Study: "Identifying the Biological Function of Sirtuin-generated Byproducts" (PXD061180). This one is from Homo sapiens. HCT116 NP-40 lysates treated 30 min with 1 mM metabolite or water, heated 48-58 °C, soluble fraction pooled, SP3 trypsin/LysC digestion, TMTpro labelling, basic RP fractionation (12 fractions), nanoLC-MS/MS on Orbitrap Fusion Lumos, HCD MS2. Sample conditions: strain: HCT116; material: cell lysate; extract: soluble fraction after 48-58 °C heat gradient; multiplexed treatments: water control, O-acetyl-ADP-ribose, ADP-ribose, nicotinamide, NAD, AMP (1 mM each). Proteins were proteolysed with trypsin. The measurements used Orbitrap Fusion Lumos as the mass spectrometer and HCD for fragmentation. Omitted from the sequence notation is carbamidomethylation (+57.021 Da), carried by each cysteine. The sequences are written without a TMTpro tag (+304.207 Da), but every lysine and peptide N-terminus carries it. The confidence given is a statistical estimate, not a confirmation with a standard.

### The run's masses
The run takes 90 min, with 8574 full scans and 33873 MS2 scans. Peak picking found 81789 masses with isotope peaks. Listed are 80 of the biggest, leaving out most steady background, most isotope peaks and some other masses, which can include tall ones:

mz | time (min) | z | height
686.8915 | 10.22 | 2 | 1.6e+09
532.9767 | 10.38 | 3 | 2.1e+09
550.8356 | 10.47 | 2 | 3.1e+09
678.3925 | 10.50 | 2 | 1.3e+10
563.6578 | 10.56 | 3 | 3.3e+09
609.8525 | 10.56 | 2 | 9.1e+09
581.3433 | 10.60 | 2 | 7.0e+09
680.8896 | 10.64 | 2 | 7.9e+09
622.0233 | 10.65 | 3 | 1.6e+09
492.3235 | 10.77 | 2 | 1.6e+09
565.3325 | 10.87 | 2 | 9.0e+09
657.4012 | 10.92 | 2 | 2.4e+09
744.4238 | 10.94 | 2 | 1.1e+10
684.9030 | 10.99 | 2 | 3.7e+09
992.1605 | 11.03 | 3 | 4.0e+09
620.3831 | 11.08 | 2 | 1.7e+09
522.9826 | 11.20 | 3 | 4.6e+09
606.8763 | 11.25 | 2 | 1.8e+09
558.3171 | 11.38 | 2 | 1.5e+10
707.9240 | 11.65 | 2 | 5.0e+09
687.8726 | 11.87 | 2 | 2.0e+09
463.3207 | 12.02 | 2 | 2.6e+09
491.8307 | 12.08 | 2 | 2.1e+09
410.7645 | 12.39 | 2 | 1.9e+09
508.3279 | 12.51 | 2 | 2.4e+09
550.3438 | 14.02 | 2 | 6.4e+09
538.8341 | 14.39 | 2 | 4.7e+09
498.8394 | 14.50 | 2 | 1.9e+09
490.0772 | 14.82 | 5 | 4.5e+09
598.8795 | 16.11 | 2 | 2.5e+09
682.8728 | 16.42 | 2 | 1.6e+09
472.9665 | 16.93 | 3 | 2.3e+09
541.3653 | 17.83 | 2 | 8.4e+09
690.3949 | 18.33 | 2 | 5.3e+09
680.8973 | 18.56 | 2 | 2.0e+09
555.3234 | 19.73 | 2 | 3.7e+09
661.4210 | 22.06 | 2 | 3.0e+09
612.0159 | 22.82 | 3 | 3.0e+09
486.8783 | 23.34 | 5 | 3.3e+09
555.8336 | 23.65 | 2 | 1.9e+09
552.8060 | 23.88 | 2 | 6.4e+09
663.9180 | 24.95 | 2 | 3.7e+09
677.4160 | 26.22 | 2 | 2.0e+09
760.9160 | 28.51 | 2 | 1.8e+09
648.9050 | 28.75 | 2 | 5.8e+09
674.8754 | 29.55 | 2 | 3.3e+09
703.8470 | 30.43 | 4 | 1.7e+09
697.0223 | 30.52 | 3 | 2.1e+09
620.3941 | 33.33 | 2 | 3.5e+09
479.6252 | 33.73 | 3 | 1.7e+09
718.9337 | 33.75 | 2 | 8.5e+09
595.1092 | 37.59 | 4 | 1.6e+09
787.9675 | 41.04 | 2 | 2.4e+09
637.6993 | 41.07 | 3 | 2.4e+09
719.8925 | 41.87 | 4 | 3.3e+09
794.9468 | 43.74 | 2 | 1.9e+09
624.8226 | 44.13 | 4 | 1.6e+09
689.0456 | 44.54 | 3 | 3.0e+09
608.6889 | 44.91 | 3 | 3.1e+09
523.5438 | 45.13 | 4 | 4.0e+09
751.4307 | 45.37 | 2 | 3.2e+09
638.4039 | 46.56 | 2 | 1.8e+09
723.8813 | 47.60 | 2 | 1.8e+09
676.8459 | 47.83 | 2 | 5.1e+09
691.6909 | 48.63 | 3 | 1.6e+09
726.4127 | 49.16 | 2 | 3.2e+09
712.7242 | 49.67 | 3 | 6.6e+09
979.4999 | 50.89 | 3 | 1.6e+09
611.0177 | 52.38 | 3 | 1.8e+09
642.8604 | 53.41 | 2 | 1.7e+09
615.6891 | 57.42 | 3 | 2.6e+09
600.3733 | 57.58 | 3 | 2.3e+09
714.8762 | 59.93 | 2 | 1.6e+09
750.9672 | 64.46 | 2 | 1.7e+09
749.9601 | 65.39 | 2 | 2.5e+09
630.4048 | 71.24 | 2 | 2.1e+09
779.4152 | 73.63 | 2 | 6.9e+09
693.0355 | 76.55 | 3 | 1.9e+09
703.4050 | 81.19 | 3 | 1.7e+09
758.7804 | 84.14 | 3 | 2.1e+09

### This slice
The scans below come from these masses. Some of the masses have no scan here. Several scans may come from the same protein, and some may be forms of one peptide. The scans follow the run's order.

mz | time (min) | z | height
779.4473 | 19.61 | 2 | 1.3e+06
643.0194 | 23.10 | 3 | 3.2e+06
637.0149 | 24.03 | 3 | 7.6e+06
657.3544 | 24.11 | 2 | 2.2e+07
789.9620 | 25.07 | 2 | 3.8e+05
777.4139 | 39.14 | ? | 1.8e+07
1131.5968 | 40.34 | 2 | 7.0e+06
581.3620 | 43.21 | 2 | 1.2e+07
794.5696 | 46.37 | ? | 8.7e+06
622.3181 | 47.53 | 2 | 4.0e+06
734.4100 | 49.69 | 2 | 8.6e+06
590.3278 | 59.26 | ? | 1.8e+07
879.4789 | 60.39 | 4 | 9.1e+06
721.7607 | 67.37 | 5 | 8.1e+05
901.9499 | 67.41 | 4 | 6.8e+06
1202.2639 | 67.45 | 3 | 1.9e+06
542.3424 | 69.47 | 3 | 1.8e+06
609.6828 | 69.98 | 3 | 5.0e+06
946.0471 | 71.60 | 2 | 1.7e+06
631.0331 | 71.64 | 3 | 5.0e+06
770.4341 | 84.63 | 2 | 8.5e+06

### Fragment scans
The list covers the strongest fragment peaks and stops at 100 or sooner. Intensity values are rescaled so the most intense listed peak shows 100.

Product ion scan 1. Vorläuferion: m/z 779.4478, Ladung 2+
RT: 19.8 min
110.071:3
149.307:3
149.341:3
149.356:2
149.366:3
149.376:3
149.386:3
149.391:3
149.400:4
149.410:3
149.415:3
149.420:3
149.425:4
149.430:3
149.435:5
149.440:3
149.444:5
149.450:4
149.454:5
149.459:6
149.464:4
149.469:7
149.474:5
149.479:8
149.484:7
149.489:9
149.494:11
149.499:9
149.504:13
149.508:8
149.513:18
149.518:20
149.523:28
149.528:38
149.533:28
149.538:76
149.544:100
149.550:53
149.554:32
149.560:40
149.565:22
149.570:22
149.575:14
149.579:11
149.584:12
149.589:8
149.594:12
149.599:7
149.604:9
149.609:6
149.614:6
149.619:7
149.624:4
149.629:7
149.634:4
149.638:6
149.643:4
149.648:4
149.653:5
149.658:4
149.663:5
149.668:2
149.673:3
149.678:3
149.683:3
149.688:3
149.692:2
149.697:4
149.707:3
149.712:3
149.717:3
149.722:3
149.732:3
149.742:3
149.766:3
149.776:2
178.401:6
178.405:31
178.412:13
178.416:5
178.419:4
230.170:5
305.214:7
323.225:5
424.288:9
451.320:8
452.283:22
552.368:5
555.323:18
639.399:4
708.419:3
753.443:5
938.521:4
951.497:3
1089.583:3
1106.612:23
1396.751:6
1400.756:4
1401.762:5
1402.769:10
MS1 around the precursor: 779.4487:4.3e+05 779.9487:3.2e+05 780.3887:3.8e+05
Marked peaks: 305.21 tag ion, 424.29 a1, 451.32 y1, 452.28 b1, 552.37 y2, 639.40 y3, 753.44 y4, 938.52 y6, 1106.61 y8
Peptide: FPANANSTK
Certainty: 0.90
From: S1 RNA-binding domain-containing protein 1 (SRBD1, Q8N5C6)

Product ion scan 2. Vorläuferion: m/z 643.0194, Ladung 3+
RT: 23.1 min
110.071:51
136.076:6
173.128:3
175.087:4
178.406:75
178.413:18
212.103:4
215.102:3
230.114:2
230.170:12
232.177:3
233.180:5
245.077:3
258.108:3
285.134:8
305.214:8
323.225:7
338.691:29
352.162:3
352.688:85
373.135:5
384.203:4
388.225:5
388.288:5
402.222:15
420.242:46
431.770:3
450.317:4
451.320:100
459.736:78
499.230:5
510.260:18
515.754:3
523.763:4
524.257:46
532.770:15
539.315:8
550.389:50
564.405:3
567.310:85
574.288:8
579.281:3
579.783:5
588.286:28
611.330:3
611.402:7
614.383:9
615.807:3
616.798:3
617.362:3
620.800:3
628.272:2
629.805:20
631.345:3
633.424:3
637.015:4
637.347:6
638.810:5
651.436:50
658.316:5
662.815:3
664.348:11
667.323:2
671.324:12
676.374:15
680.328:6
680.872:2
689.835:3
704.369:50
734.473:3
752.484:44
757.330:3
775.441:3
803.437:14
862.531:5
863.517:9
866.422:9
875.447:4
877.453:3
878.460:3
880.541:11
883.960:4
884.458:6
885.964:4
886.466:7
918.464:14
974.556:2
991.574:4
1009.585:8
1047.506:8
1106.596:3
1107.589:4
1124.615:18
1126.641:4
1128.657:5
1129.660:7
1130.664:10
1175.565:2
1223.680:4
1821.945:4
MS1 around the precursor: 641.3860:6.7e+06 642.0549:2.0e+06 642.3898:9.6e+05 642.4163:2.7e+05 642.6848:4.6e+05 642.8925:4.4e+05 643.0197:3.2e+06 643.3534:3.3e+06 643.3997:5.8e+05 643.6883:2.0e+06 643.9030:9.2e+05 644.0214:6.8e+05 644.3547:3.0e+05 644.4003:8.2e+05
Marked peaks: 110.07 imm H, 212.10 int. QT-H2O, 215.10 int. VD, 230.11 int. QT, 245.08 int. DE, 258.11 int. EQ, 285.13 int. FH, 305.21 tag ion, 352.16 int. HVD, 352.69 b3^2+, 373.14 int. DEQ, 384.20 int. FHV, 402.22 b4^2+, 420.24 b1, 431.77 y5-H2O^2+, 451.32 y1, 459.74 b5^2+, 499.23 int. FHVD, 524.26 b6^2+, 539.32 a2, 550.39 y2, 567.31 b2, 579.28 b7-H2O^2+, 588.29 b7^2+, 629.81 b8-H2O^2+, 633.42 y3-H2O, 637.02 prec-H2O^3+, 637.35 prec-NH3^3+, 638.81 b8^2+, 651.44 y3, 676.37 a3, 680.33 b9-H2O^2+, 680.87 y9^2+, 704.37 b3, 734.47 y4-H2O, 752.48 y4, 775.44 a4, 803.44 b4, 862.53 y5-H2O, 863.52 y5-NH3, 880.54 y5, 918.46 b5, 991.57 y6-H2O, 1009.59 y6, 1047.51 b6, 1106.60 y7-H2O, 1107.59 y7-NH3, 1124.62 y7, 1175.57 b7, 1223.68 y8
Peptide: DFHVDEQTTVK
Certainty: 0.99
From: Alpha-1-antiproteinase (SERPINA1, P34955, Bos taurus), a common contaminant

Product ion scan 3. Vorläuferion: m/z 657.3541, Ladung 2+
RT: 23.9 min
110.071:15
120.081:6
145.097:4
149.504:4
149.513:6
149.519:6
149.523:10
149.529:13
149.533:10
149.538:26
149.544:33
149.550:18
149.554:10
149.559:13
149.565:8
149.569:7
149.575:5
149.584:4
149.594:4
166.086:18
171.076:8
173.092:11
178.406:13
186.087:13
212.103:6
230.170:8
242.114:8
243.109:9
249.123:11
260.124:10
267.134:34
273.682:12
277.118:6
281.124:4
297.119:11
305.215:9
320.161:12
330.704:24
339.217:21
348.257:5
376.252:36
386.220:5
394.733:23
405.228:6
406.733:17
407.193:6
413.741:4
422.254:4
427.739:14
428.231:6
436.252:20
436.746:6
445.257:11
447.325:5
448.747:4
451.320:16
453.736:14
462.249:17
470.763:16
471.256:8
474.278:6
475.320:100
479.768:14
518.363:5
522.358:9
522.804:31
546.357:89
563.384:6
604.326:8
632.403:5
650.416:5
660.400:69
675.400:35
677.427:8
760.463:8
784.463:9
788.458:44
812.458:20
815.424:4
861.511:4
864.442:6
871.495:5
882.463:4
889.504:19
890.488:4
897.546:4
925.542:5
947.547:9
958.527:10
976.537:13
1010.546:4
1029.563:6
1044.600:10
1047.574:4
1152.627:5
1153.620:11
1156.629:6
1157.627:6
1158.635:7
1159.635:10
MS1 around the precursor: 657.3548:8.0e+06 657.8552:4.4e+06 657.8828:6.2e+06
Marked peaks: 120.08 imm F, 166.09 y1, 242.11 int. TSA-H2O, 249.12 y2-H2O, 260.12 int. TSA, 267.13 y2, 305.22 tag ion, 320.16 y3-H2O, 348.26 a1, 376.25 b1, 407.19 y4-H2O, 447.33 a2, 475.32 b2, 518.36 a3, 546.36 b3, 632.40 a4, 660.40 b4, 760.46 a5, 788.46 b5, 861.51 a6, 871.50 b6-H2O, 889.50 b6, 958.53 b7-H2O, 976.54 b7, 1029.56 b8-H2O, 1047.57 b8
Peptide: AVANQTSATF
Certainty: 0.99
From: 26S proteasome regulatory subunit 4 (PSMC1, P62191)

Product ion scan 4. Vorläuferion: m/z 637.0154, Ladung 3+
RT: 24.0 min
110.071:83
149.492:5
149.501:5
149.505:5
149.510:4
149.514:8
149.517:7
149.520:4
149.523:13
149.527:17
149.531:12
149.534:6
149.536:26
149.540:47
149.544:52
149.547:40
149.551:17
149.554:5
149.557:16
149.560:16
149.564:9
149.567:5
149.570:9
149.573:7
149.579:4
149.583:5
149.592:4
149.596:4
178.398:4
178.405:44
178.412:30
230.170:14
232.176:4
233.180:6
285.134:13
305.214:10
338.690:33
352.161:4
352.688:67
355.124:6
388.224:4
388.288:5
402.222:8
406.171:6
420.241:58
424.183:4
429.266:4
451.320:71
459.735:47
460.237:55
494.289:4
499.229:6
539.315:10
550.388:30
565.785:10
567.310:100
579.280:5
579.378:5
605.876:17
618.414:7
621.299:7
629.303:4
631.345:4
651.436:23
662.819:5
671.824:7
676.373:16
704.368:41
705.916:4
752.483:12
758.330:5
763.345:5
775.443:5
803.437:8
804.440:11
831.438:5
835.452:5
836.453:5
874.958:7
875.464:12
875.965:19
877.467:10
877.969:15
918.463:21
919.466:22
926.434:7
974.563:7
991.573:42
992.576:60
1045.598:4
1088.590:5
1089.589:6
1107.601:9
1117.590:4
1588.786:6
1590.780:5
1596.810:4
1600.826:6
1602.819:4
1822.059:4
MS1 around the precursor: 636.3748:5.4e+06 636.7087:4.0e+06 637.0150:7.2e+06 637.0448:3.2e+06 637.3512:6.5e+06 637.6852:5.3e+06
Compared with scan 2, the neutral mass is about 18.01 Da lighter. The peaks in common include scan 2's b4, b4^2+, b5, b5^2+, y1, y2, y3 and y4. Moved by the same mass, divided by the ion's charge: that scan's b7^2+ to 579.28, y6 to 991.57.
Marked peaks: 110.07 imm H, 285.13 int. FH, 305.21 tag ion, 352.16 int. HVD, 352.69 b3^2+, 355.12 int. DE(-h2o)Q, 402.22 b4^2+, 420.24 b1, 451.32 y1, 459.74 b5^2+, 499.23 int. FHVD, 539.32 a2, 550.39 y2, 567.31 b2, 579.28 b7^2+, 631.35 prec-NH3^3+, 651.44 y3, 676.37 a3, 704.37 b3, 752.48 y4, 775.44 a4, 803.44 b4, 918.46 b5, 919.47 b5 iso1, 991.57 y6, 1088.59 y7-H2O, 1089.59 y7-H2O iso1
Peptide: DFHVDE(-h2o)QTTVK
Certainty: 0.85
Close rivals: something unlisted (prob. 0.15)
From: Alpha-1-antiproteinase (SERPINA1, P34955, Bos taurus), a common contaminant

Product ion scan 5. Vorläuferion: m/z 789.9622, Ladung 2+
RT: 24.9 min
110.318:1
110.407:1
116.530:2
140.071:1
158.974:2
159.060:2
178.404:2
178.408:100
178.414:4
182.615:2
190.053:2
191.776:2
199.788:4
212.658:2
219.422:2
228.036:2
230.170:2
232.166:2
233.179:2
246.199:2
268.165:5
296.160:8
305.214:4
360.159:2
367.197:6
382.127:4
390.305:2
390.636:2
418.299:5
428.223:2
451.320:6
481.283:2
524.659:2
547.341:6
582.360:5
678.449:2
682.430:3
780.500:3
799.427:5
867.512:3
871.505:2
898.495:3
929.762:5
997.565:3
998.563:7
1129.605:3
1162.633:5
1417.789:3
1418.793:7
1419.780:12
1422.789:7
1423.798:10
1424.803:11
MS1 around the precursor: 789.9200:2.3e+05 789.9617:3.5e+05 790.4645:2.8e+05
Marked peaks: 305.21 tag ion, 390.31 a1, 418.30 b1, 451.32 y1, 547.34 b2, 582.36 y2, 780.50 y4, 799.43 b4, 898.50 b5, 997.57 b6
Peptide: IEHDVVMK
Certainty: 0.90
From: Leydig cell tumor 10 kDa protein homolog (C19orf53, Q9UNZ5)

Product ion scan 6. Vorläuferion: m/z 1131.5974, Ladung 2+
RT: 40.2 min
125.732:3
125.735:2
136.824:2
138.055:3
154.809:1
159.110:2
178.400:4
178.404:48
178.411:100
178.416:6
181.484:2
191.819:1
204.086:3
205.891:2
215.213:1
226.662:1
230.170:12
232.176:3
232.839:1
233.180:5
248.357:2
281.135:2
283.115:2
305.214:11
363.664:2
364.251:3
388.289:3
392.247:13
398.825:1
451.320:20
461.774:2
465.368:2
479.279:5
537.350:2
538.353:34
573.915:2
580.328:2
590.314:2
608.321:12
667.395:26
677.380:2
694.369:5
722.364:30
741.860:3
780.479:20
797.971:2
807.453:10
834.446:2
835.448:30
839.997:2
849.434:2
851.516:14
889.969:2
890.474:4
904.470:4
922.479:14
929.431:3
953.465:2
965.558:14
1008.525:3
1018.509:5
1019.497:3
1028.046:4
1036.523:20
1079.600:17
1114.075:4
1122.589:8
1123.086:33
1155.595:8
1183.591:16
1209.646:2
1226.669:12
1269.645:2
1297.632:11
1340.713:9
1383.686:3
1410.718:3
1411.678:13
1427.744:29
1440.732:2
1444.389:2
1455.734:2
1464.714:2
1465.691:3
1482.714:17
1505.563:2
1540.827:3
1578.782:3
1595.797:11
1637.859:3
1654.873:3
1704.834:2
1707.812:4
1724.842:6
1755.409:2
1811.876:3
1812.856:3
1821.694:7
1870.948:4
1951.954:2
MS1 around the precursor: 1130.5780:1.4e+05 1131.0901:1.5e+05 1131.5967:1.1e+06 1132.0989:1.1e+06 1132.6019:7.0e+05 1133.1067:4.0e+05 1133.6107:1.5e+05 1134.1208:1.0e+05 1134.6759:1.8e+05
Marked peaks: 305.21 tag ion, 364.25 a1, 392.25 b1, 451.32 y1, 479.28 b2, 538.35 y2, 580.33 a3, 590.31 b3-H2O, 608.32 b3, 667.40 y3, 694.37 a4, 722.36 b4, 780.48 y4, 807.45 a5, 835.45 b5, 851.52 y5, 904.47 b6-H2O, 922.48 b6, 965.56 y6, 1008.53 a7, 1018.51 b7-H2O, 1019.50 b7-NH3, 1036.52 b7, 1079.60 y7, 1122.59 prec-H2O^2+, 1123.09 prec-NH3^2+, 1155.60 a8, 1183.59 b8, 1209.65 y8-NH3, 1226.67 y8, 1269.65 a9, 1297.63 b9, 1340.71 y9, 1383.69 a10, 1410.72 y10-NH3, 1411.68 b10, 1427.74 y10, 1464.71 b11-H2O, 1465.69 b11-NH3, 1482.71 b11, 1540.83 y11, 1578.78 b12-NH3, 1595.80 b12, 1637.86 y12-NH3, 1654.87 y12, 1707.81 b13-NH3, 1724.84 b13, 1811.88 b14, 1870.95 y14
Peptide: SSENISNFNNALESK
Certainty: 0.99
From: PDZ and LIM domain protein 1 (PDLIM1, O00151)

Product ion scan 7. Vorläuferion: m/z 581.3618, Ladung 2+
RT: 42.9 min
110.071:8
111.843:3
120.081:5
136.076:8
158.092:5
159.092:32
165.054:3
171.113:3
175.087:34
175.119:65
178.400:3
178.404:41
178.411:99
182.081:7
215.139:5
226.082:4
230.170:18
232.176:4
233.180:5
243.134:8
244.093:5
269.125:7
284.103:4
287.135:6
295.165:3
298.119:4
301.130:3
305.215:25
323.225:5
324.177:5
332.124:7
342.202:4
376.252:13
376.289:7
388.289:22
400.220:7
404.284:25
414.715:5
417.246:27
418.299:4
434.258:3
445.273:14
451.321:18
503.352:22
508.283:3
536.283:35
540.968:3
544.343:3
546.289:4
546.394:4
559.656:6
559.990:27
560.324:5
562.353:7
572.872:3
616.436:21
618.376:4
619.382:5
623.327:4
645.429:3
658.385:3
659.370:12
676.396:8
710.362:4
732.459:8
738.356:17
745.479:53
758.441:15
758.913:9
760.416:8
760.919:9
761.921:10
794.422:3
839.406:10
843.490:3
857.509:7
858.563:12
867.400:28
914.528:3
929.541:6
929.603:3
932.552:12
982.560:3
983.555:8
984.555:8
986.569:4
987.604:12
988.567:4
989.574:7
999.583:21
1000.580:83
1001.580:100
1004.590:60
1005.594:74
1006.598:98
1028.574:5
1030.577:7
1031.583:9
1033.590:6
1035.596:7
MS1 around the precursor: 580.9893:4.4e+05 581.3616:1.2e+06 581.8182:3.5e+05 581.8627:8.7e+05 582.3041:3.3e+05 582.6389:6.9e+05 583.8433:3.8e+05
Marked peaks: 158.09 y1-NH3, 175.12 y1, 287.14 y2-NH3, 305.22 tag ion, 376.29 a1, 400.22 y3-NH3, 404.28 b1, 417.25 y3, 503.35 b2, 546.29 y4, 616.44 b3, 659.37 y5, 745.48 b4, 758.44 y6, 858.56 b5, 987.60 b6
Peptide: VVLELER
Certainty: 0.99
From: N-acylethanolamine-hydrolyzing acid amidase (NAAA, Q02083)

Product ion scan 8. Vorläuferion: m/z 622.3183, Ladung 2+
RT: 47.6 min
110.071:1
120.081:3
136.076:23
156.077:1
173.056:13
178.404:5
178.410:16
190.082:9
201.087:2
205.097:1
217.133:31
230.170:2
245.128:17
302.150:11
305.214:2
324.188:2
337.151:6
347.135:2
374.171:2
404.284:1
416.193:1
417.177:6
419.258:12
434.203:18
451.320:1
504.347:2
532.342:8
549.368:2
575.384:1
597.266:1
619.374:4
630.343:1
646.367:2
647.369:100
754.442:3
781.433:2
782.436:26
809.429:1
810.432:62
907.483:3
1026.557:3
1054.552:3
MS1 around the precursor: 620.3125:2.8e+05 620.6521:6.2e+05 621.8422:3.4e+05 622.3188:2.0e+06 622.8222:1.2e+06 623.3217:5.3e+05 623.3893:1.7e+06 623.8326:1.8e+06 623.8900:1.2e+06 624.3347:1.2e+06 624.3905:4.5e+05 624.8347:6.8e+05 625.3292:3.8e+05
Marked peaks: 120.08 imm F, 136.08 imm Y, 173.06 y2-NH3, 190.08 y2, 205.10 int. FG, 217.13 int. PF-CO, 245.13 int. PF, 302.15 int. PFG, 305.21 tag ion, 337.15 y3, 416.19 y4-H2O, 417.18 y4-NH3, 419.26 b1, 434.20 y4, 504.35 a2, 532.34 b2, 597.27 y5, 619.37 a3, 630.34 b3-NH3, 647.37 b3, 782.44 a4, 810.43 b4, 907.48 b5, 1026.56 a6, 1054.55 b6
Peptide: NLDYPFGN
Certainty: 0.99
From: N-acylethanolamine-hydrolyzing acid amidase (NAAA, Q02083)

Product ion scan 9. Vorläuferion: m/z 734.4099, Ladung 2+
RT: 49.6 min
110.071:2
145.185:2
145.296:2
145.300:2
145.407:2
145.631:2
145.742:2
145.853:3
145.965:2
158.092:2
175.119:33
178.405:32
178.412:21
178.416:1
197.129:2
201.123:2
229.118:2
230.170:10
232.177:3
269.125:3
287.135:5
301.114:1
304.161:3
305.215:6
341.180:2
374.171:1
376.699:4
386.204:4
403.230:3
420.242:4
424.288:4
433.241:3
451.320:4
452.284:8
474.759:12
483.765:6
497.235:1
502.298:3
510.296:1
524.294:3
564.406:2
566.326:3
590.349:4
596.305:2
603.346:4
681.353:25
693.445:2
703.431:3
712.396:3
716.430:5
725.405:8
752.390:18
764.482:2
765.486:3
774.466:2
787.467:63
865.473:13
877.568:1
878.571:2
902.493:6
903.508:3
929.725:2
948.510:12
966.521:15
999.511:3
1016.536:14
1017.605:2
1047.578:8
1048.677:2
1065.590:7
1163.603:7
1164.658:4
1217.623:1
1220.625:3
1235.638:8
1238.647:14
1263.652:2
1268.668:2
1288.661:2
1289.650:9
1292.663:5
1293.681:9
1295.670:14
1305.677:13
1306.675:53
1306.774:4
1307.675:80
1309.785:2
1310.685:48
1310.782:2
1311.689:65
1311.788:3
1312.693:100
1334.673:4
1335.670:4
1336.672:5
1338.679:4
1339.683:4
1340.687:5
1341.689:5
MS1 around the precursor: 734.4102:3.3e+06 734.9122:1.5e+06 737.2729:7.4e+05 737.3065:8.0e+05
Marked peaks: 158.09 y1-NH3, 175.12 y1, 287.14 y2-NH3, 301.11 int. NDA, 304.16 y2, 305.22 tag ion, 386.20 y3-NH3, 403.23 y3, 424.29 a1, 452.28 b1, 502.30 y4, 566.33 b2, 603.35 y5, 681.35 b3, 716.43 y6, 725.41 prec-H2O^2+, 752.39 b4, 787.47 y7, 865.47 b5, 902.49 y8, 948.51 b6-H2O, 966.52 b6, 999.51 y9-NH3, 1016.54 y9, 1047.58 b7-H2O, 1065.59 b7, 1164.66 b8
Peptide: FNDALTVVER
Certainty: 0.99
From: Exportin-6 (XPO6, Q96QU8)

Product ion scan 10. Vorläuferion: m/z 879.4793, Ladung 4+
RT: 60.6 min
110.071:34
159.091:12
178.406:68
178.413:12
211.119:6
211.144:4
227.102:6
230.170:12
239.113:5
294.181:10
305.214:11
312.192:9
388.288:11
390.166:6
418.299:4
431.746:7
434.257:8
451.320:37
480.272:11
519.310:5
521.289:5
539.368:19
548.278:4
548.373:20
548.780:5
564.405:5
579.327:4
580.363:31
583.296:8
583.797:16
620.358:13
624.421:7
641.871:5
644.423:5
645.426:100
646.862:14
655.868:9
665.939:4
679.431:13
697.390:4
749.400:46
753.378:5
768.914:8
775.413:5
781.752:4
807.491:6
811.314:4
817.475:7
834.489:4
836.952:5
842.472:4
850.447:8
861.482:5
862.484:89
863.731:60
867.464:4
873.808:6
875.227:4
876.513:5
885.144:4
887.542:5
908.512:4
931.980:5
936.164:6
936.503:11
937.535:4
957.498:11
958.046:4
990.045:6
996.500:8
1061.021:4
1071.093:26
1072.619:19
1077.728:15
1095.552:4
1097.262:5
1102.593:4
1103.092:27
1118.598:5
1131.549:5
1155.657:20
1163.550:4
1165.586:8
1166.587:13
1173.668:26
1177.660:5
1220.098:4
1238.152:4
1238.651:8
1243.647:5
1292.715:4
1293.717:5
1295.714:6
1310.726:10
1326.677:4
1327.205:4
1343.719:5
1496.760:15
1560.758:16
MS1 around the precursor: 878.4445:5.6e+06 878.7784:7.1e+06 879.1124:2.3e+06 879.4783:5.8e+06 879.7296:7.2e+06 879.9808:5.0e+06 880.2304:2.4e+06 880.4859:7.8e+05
Marked peaks: 110.07 imm H, 211.12 int. TH-CO, 211.14 int. LP, 227.10 int. PE, 239.11 int. TH, 294.18 int. PLT-H2O, 305.21 tag ion, 312.19 int. PLT, 390.17 int. PEY, 434.26 b1, 451.32 y1, 521.29 b2, 539.37 y4^2+, 548.37 y2, 620.36 b3, 624.42 y6^2+, 645.43 y3, 646.86 b9-H2O^2+, 655.87 b9^2+, 749.40 b4, 768.91 b11^2+, 811.31 int. PEYYEE, 834.49 a5, 850.45 b12^2+, 862.48 b5, 875.23 prec-NH3^4+, 876.51 y10-CH4SO^2+, 885.14 y17^3+, 908.51 y10^2+, 931.98 b13^2+, 957.50 b19^3+, 958.05 y11-CH4SO^2+, 990.05 y11^2+, 996.50 b14^2+, 1061.02 b15^2+, 1071.09 y13-CH4SO^2+, 1072.62 b7, 1077.73 y4, 1103.09 y13^2+, 1155.66 b8-H2O, 1173.67 b8, 1292.72 b9-H2O, 1293.72 b9-H2O iso1, 1310.73 b9, 1327.21 y17^2+
Peptide: ESVELPLTHPEYYEEM(ox)GIKPPK
Certainty: 0.99
From: 26S proteasome regulatory subunit 4 (PSMC1, P62191)

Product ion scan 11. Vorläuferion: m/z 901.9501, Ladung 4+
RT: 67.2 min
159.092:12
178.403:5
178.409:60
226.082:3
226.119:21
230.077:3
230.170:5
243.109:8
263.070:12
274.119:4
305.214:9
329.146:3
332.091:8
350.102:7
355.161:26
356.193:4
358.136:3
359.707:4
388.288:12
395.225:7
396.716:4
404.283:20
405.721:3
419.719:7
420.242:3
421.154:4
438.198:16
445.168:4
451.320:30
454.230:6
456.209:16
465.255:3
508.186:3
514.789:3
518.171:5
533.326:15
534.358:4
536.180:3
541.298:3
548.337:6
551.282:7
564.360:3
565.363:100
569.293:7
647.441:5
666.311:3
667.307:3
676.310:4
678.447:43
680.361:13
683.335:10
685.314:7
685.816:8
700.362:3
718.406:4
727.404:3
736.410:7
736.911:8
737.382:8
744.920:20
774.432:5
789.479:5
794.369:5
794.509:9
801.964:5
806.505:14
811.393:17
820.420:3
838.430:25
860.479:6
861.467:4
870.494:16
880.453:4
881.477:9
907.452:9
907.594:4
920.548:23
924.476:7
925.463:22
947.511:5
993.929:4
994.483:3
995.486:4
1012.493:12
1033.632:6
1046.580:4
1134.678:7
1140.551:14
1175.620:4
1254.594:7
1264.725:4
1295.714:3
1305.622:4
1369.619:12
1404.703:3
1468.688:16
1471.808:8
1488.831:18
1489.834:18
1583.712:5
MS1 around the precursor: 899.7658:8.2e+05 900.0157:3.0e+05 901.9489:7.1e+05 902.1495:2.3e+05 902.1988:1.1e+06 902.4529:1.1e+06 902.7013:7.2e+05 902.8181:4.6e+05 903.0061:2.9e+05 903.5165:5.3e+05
Marked peaks: 159.09 imm W, 226.12 int. PQ, 230.08 int. ND, 243.11 int. QN, 263.07 int. DM(ox), 274.12 int. SW, 305.21 tag ion, 329.15 int. NDV, 332.09 int. DM(ox)S-H2O, 350.10 int. DM(ox)S, 355.16 int. PQE, 356.19 int. LNQ, 358.14 int. QND, 404.28 b1, 421.15 int. M(ox)SW, 445.17 int. SQND, 451.32 y1, 456.21 int. PQET, 533.33 b2, 536.18 int. DM(ox)SW, 548.34 y2-NH3, 565.36 y2, 569.29 int. PQETL, 678.45 y3, 680.36 b3, 683.34 int. PQETLN, 736.41 y10-NH3^2+, 736.91 y10-NH3^2+ iso1, 737.38 b4, 744.92 y10^2+, 774.43 b5-CH4SO, 789.48 y4-NH3, 806.51 y4, 820.42 b5-H2O, 838.43 b5, 861.47 b6-CH4SO, 907.45 b6-H2O, 920.55 y5, 925.46 b6, 994.48 b7-H2O, 995.49 b7-H2O iso1, 1012.49 b7, 1033.63 y6, 1134.68 y7, 1140.55 b8, 1254.59 b9, 1305.62 b10-CH4SO, 1369.62 b10, 1468.69 b11, 1471.81 y10-NH3, 1488.83 y10, 1489.83 y10 iso1, 1583.71 b12
Peptide: VEM(ox)GTSSQNDVDM(ox)SWIPQETLNQINK
Certainty: 0.99
From: Translocon-associated protein subunit alpha (SSR1, P43307)

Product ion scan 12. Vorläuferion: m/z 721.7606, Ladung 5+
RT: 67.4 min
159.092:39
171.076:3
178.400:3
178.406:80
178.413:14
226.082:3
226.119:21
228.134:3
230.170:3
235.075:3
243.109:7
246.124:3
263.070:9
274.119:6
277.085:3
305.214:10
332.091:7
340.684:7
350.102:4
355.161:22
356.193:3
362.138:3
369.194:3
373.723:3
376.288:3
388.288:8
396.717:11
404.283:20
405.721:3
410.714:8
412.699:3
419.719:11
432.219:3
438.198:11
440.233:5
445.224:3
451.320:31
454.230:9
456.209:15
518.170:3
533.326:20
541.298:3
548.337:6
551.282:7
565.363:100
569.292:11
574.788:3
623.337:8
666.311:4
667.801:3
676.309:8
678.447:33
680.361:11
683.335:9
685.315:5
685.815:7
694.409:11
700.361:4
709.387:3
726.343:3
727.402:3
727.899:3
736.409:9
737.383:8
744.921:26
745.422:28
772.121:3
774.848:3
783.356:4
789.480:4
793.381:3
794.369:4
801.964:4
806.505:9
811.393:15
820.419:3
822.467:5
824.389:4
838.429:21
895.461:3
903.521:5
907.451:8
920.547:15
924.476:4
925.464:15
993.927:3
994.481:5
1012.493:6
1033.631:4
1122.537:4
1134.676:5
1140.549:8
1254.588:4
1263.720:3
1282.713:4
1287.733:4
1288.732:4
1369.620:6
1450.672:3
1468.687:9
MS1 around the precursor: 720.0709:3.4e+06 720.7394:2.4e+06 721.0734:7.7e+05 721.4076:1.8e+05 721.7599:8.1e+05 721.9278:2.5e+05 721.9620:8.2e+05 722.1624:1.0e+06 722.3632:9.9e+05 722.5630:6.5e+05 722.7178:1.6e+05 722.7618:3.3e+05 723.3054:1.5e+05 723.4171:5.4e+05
Same neutral mass as scan 11, at another charge and at about the same time. Recurring here: that scan's y1, y2, y3, y4, y5, y6, y7 and y10^2+.
Marked peaks: 159.09 imm W, 226.12 int. PQ, 228.13 int. LN, 235.08 int. M(ox)S, 243.11 int. QN, 246.12 int. SW-CO, 263.07 int. DM(ox), 274.12 int. SW, 277.09 int. EM(ox), 305.21 tag ion, 332.09 int. DM(ox)S-H2O, 350.10 int. DM(ox)S, 355.16 int. PQE, 356.19 int. LNQ, 362.14 int. VDM(ox), 376.29 a1, 404.28 b1, 451.32 y1, 456.21 int. PQET, 533.33 b2, 548.34 y2-NH3, 565.36 y2, 569.29 int. PQETL, 678.45 y3, 680.36 b3, 683.34 int. PQETLN, 709.39 a4, 736.41 y10-NH3^2+, 737.38 b4, 744.92 y10^2+, 745.42 y10^2+ iso1, 789.48 y4-NH3, 806.51 y4, 820.42 b5-H2O, 838.43 b5, 903.52 y5-NH3, 907.45 b6-H2O, 920.55 y5, 925.46 b6, 994.48 b7-H2O, 1012.49 b7, 1033.63 y6, 1122.54 b8-H2O, 1134.68 y7, 1140.55 b8, 1254.59 b9, 1263.72 y8, 1369.62 b10, 1450.67 b11-H2O, 1468.69 b11
Peptide: VEM(ox)GTSSQNDVDM(ox)SWIPQETLNQINK
Certainty: 0.99
From: Translocon-associated protein subunit alpha (SSR1, P43307)

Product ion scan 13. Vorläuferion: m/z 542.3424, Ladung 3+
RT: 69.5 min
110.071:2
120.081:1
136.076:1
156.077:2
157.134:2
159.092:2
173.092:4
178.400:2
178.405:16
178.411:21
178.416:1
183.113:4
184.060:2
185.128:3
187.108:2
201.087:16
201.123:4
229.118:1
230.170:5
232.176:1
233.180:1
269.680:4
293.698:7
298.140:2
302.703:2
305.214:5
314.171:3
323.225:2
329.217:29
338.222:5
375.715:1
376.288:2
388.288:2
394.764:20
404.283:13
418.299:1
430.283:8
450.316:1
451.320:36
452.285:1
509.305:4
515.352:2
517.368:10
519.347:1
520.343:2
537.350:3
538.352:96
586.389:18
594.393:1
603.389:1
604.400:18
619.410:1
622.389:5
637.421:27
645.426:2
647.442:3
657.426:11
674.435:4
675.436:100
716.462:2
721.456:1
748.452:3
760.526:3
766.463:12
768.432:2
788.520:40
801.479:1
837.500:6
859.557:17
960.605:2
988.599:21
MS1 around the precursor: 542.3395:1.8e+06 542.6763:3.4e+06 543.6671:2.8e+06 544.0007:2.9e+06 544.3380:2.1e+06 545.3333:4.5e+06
Marked peaks: 157.13 int. AL-CO, 173.09 int. AE-CO, 183.11 int. IS-H2O, 185.13 int. AL, 187.11 int. VS, 201.09 int. AE, 201.12 int. IS, 229.12 int. EV, 269.68 y2^2+, 305.21 tag ion, 314.17 int. LAE, 376.29 a1, 404.28 b1, 451.32 y1, 517.37 b2, 520.34 y2-H2O, 538.35 y2, 586.39 b3-H2O, 604.40 b3, 619.41 y3-H2O, 637.42 y3, 647.44 a4, 657.43 b4-H2O, 675.44 b4, 748.45 y4-H2O, 760.53 a5, 766.46 y4, 788.52 b5, 837.50 y5, 859.56 b6, 960.61 a7, 988.60 b7
Peptide: VISALAEVSK
Certainty: 0.99
From: a variant or close relative of Kinesin-like protein KIF1B (KIF1B, O60333)

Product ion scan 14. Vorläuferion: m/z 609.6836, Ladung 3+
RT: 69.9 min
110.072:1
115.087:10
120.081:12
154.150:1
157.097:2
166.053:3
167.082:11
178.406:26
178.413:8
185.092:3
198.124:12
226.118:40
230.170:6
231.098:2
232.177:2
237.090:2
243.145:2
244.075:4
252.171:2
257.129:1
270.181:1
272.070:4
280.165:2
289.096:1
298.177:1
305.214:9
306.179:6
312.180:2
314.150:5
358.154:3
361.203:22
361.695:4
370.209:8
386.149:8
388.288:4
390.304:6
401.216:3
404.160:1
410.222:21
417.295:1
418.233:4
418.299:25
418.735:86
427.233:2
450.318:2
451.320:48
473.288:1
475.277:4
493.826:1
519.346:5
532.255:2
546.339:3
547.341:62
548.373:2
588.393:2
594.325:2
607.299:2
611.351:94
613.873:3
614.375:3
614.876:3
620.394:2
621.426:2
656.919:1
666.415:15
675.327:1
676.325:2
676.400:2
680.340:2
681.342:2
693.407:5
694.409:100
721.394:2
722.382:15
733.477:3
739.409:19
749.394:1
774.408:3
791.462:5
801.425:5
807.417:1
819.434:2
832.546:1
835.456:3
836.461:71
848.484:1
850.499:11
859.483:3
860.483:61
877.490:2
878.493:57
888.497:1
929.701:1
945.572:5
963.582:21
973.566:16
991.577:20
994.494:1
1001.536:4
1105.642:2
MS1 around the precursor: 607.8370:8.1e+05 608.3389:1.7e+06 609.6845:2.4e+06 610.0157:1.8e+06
Marked peaks: 120.08 imm F, 157.10 int. PS-CO, 167.08 int. PS-H2O, 185.09 int. PS, 198.12 int. PQ-CO, 226.12 int. PQ, 280.17 int. PSL-H2O, 289.10 int. QC, 298.18 int. PSL, 305.21 tag ion, 306.18 y2^2+, 361.70 y3-NH3^2+, 370.21 y3^2+, 386.15 int. PQC, 390.30 a1, 410.22 y4-NH3^2+, 418.30 b1, 418.74 y4^2+, 451.32 y1, 475.28 y5^2+, 519.35 a2, 547.34 b2, 594.33 y2-NH3, 611.35 y2, 666.42 a3, 676.40 b3-H2O, 694.41 b3, 721.39 y3-H2O, 722.38 y3-NH3, 739.41 y3, 791.46 b4, 819.43 y4-NH3, 836.46 y4, 850.50 a5, 860.48 b5-H2O, 878.49 b5, 963.58 a6, 973.57 b6-H2O, 991.58 b6
Peptide: LEFPSLPQCK
Certainty: 0.99
From: Serine/threonine/tyrosine-interacting protein (STYX, Q8WUJ0)

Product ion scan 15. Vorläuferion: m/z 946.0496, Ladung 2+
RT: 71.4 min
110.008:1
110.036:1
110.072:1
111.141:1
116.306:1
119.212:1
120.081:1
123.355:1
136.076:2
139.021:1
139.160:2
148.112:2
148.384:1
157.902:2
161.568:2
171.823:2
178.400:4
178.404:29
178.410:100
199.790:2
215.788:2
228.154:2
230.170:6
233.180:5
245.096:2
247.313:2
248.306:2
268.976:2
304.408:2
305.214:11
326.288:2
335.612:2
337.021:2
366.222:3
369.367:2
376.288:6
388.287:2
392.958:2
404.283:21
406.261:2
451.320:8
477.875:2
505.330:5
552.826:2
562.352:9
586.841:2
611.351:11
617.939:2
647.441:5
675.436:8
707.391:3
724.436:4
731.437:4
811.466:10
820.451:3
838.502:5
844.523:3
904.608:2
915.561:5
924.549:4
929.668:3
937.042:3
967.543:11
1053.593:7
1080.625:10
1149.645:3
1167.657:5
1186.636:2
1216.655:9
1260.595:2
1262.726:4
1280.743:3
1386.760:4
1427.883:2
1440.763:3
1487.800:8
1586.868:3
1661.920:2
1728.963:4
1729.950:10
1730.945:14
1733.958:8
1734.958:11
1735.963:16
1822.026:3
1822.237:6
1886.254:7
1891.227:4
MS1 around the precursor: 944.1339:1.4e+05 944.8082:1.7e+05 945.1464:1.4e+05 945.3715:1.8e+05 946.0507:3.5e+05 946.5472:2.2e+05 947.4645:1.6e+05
Marked peaks: 136.08 imm Y, 305.21 tag ion, 376.29 a1, 404.28 b1, 451.32 y1, 505.33 b2, 562.35 b3, 611.35 y2, 647.44 a4, 675.44 b4, 724.44 y3, 811.47 y4, 838.50 b5, 924.55 y5, 937.04 prec-H2O^2+, 967.54 b6, 1053.59 y6, 1080.63 b7, 1149.65 b8-H2O, 1167.66 b8, 1216.66 y7, 1262.73 b9-H2O, 1280.74 b9, 1386.76 y9, 1440.76 b10, 1487.80 y10
Peptide: VTGIYELSLCK
Certainty: 0.99
From: Kinesin-like protein KIF1B (KIF1B, O60333)

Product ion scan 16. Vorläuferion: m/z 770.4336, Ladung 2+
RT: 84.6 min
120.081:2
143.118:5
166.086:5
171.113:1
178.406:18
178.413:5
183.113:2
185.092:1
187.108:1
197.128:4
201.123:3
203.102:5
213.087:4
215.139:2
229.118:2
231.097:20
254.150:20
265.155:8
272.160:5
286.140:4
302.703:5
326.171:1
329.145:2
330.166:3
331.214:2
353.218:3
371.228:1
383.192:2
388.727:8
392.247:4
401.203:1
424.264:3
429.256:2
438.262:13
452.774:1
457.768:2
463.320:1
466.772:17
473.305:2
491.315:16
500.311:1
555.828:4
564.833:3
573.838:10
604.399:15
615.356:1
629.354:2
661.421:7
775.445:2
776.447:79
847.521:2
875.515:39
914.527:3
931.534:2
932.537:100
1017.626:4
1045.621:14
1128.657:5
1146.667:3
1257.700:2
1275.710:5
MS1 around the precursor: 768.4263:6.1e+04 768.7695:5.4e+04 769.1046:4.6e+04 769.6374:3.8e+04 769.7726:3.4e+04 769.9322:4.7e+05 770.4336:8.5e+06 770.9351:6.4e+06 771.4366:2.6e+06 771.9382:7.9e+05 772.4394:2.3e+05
Marked peaks: 120.08 imm F, 143.12 int. LG-CO, 166.09 y1, 171.11 int. LG, 197.13 int. IT-H2O, 201.12 int. EV-CO, 203.10 int. TE-CO, 213.09 int. TE-H2O, 215.14 int. IT, 229.12 int. EV, 231.10 int. TE, 254.15 int. GIT-H2O, 265.16 y2, 272.16 int. GIT, 286.14 int. LGD, 329.15 int. GDVG, 330.17 int. TEV, 371.23 int. VGIT, 392.25 b1, 401.20 int. GITE, 463.32 a2, 473.31 b2-H2O, 491.32 b2, 604.40 b3, 661.42 b4, 776.45 b5, 847.52 a6, 875.52 b6, 914.53 b7-H2O, 932.54 b7, 1017.63 a8, 1045.62 b8, 1128.66 b9-H2O, 1146.67 b9, 1257.70 b10-H2O, 1275.71 b10
Peptide: SVLGDVGITEVF
Certainty: 0.99
From: Alpha-1-antiproteinase (SERPINA1, P34955, Bos taurus), a common contaminant

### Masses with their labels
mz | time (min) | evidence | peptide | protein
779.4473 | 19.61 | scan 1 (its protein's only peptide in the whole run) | FPANANSTK | SRBD1 (rests on one peptide)
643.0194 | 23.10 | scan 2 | DFHVDEQTTVK | SERPINA1 of Bos taurus, a contaminant
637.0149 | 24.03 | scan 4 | DFHVDE(-h2o)QTTVK | SERPINA1 of Bos taurus, a contaminant
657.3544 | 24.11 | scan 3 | AVANQTSATF | PSMC1
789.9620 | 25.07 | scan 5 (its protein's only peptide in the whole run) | IEHDVVMK | C19orf53 (rests on one peptide)
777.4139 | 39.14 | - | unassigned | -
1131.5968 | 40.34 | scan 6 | SSENISNFNNALESK | PDLIM1
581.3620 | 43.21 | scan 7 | VVLELER | NAAA
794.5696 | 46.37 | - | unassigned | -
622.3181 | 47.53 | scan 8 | NLDYPFGN | NAAA
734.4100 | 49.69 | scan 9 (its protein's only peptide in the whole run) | FNDALTVVER | XPO6 (rests on one peptide)
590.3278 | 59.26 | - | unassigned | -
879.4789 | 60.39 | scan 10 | ESVELPLTHPEYYEEM(ox)GIKPPK | PSMC1
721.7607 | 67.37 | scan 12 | VEM(ox)GTSSQNDVDM(ox)SWIPQETLNQINK | SSR1
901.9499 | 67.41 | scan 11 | VEM(ox)GTSSQNDVDM(ox)SWIPQETLNQINK | SSR1
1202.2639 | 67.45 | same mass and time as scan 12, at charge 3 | VEM(ox)GTSSQNDVDM(ox)SWIPQETLNQINK | SSR1
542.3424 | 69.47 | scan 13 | VISALAEVSK | a variant or close relative of KIF1B
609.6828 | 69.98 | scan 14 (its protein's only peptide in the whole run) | LEFPSLPQCK | STYX (rests on one peptide)
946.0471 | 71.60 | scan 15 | VTGIYELSLCK | KIF1B
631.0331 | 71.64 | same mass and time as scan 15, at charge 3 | VTGIYELSLCK | KIF1B
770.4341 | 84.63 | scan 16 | SVLGDVGITEVF | SERPINA1 of Bos taurus, a contaminant

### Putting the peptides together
- Scans 2, 4 and 16: 2 peptides of Alpha-1-antiproteinase (SERPINA1, P34955, Bos taurus), a common contaminant. These scans cover residues 229-239 and 323-334 of its 416 residues.
- Scans 3 and 10: 2 peptides of 26S proteasome regulatory subunit 4 (PSMC1, P62191). These scans cover residues 199-220 and 238-247 of its 440 residues.
- Scans 7 and 8: 2 peptides of N-acylethanolamine-hydrolyzing acid amidase (NAAA, Q02083). These scans cover residues 83-89 and 143-150 of its 359 residues.
- Scans 13 and 15: 2 peptides of Kinesin-like protein KIF1B (KIF1B, O60333) or of its close relatives.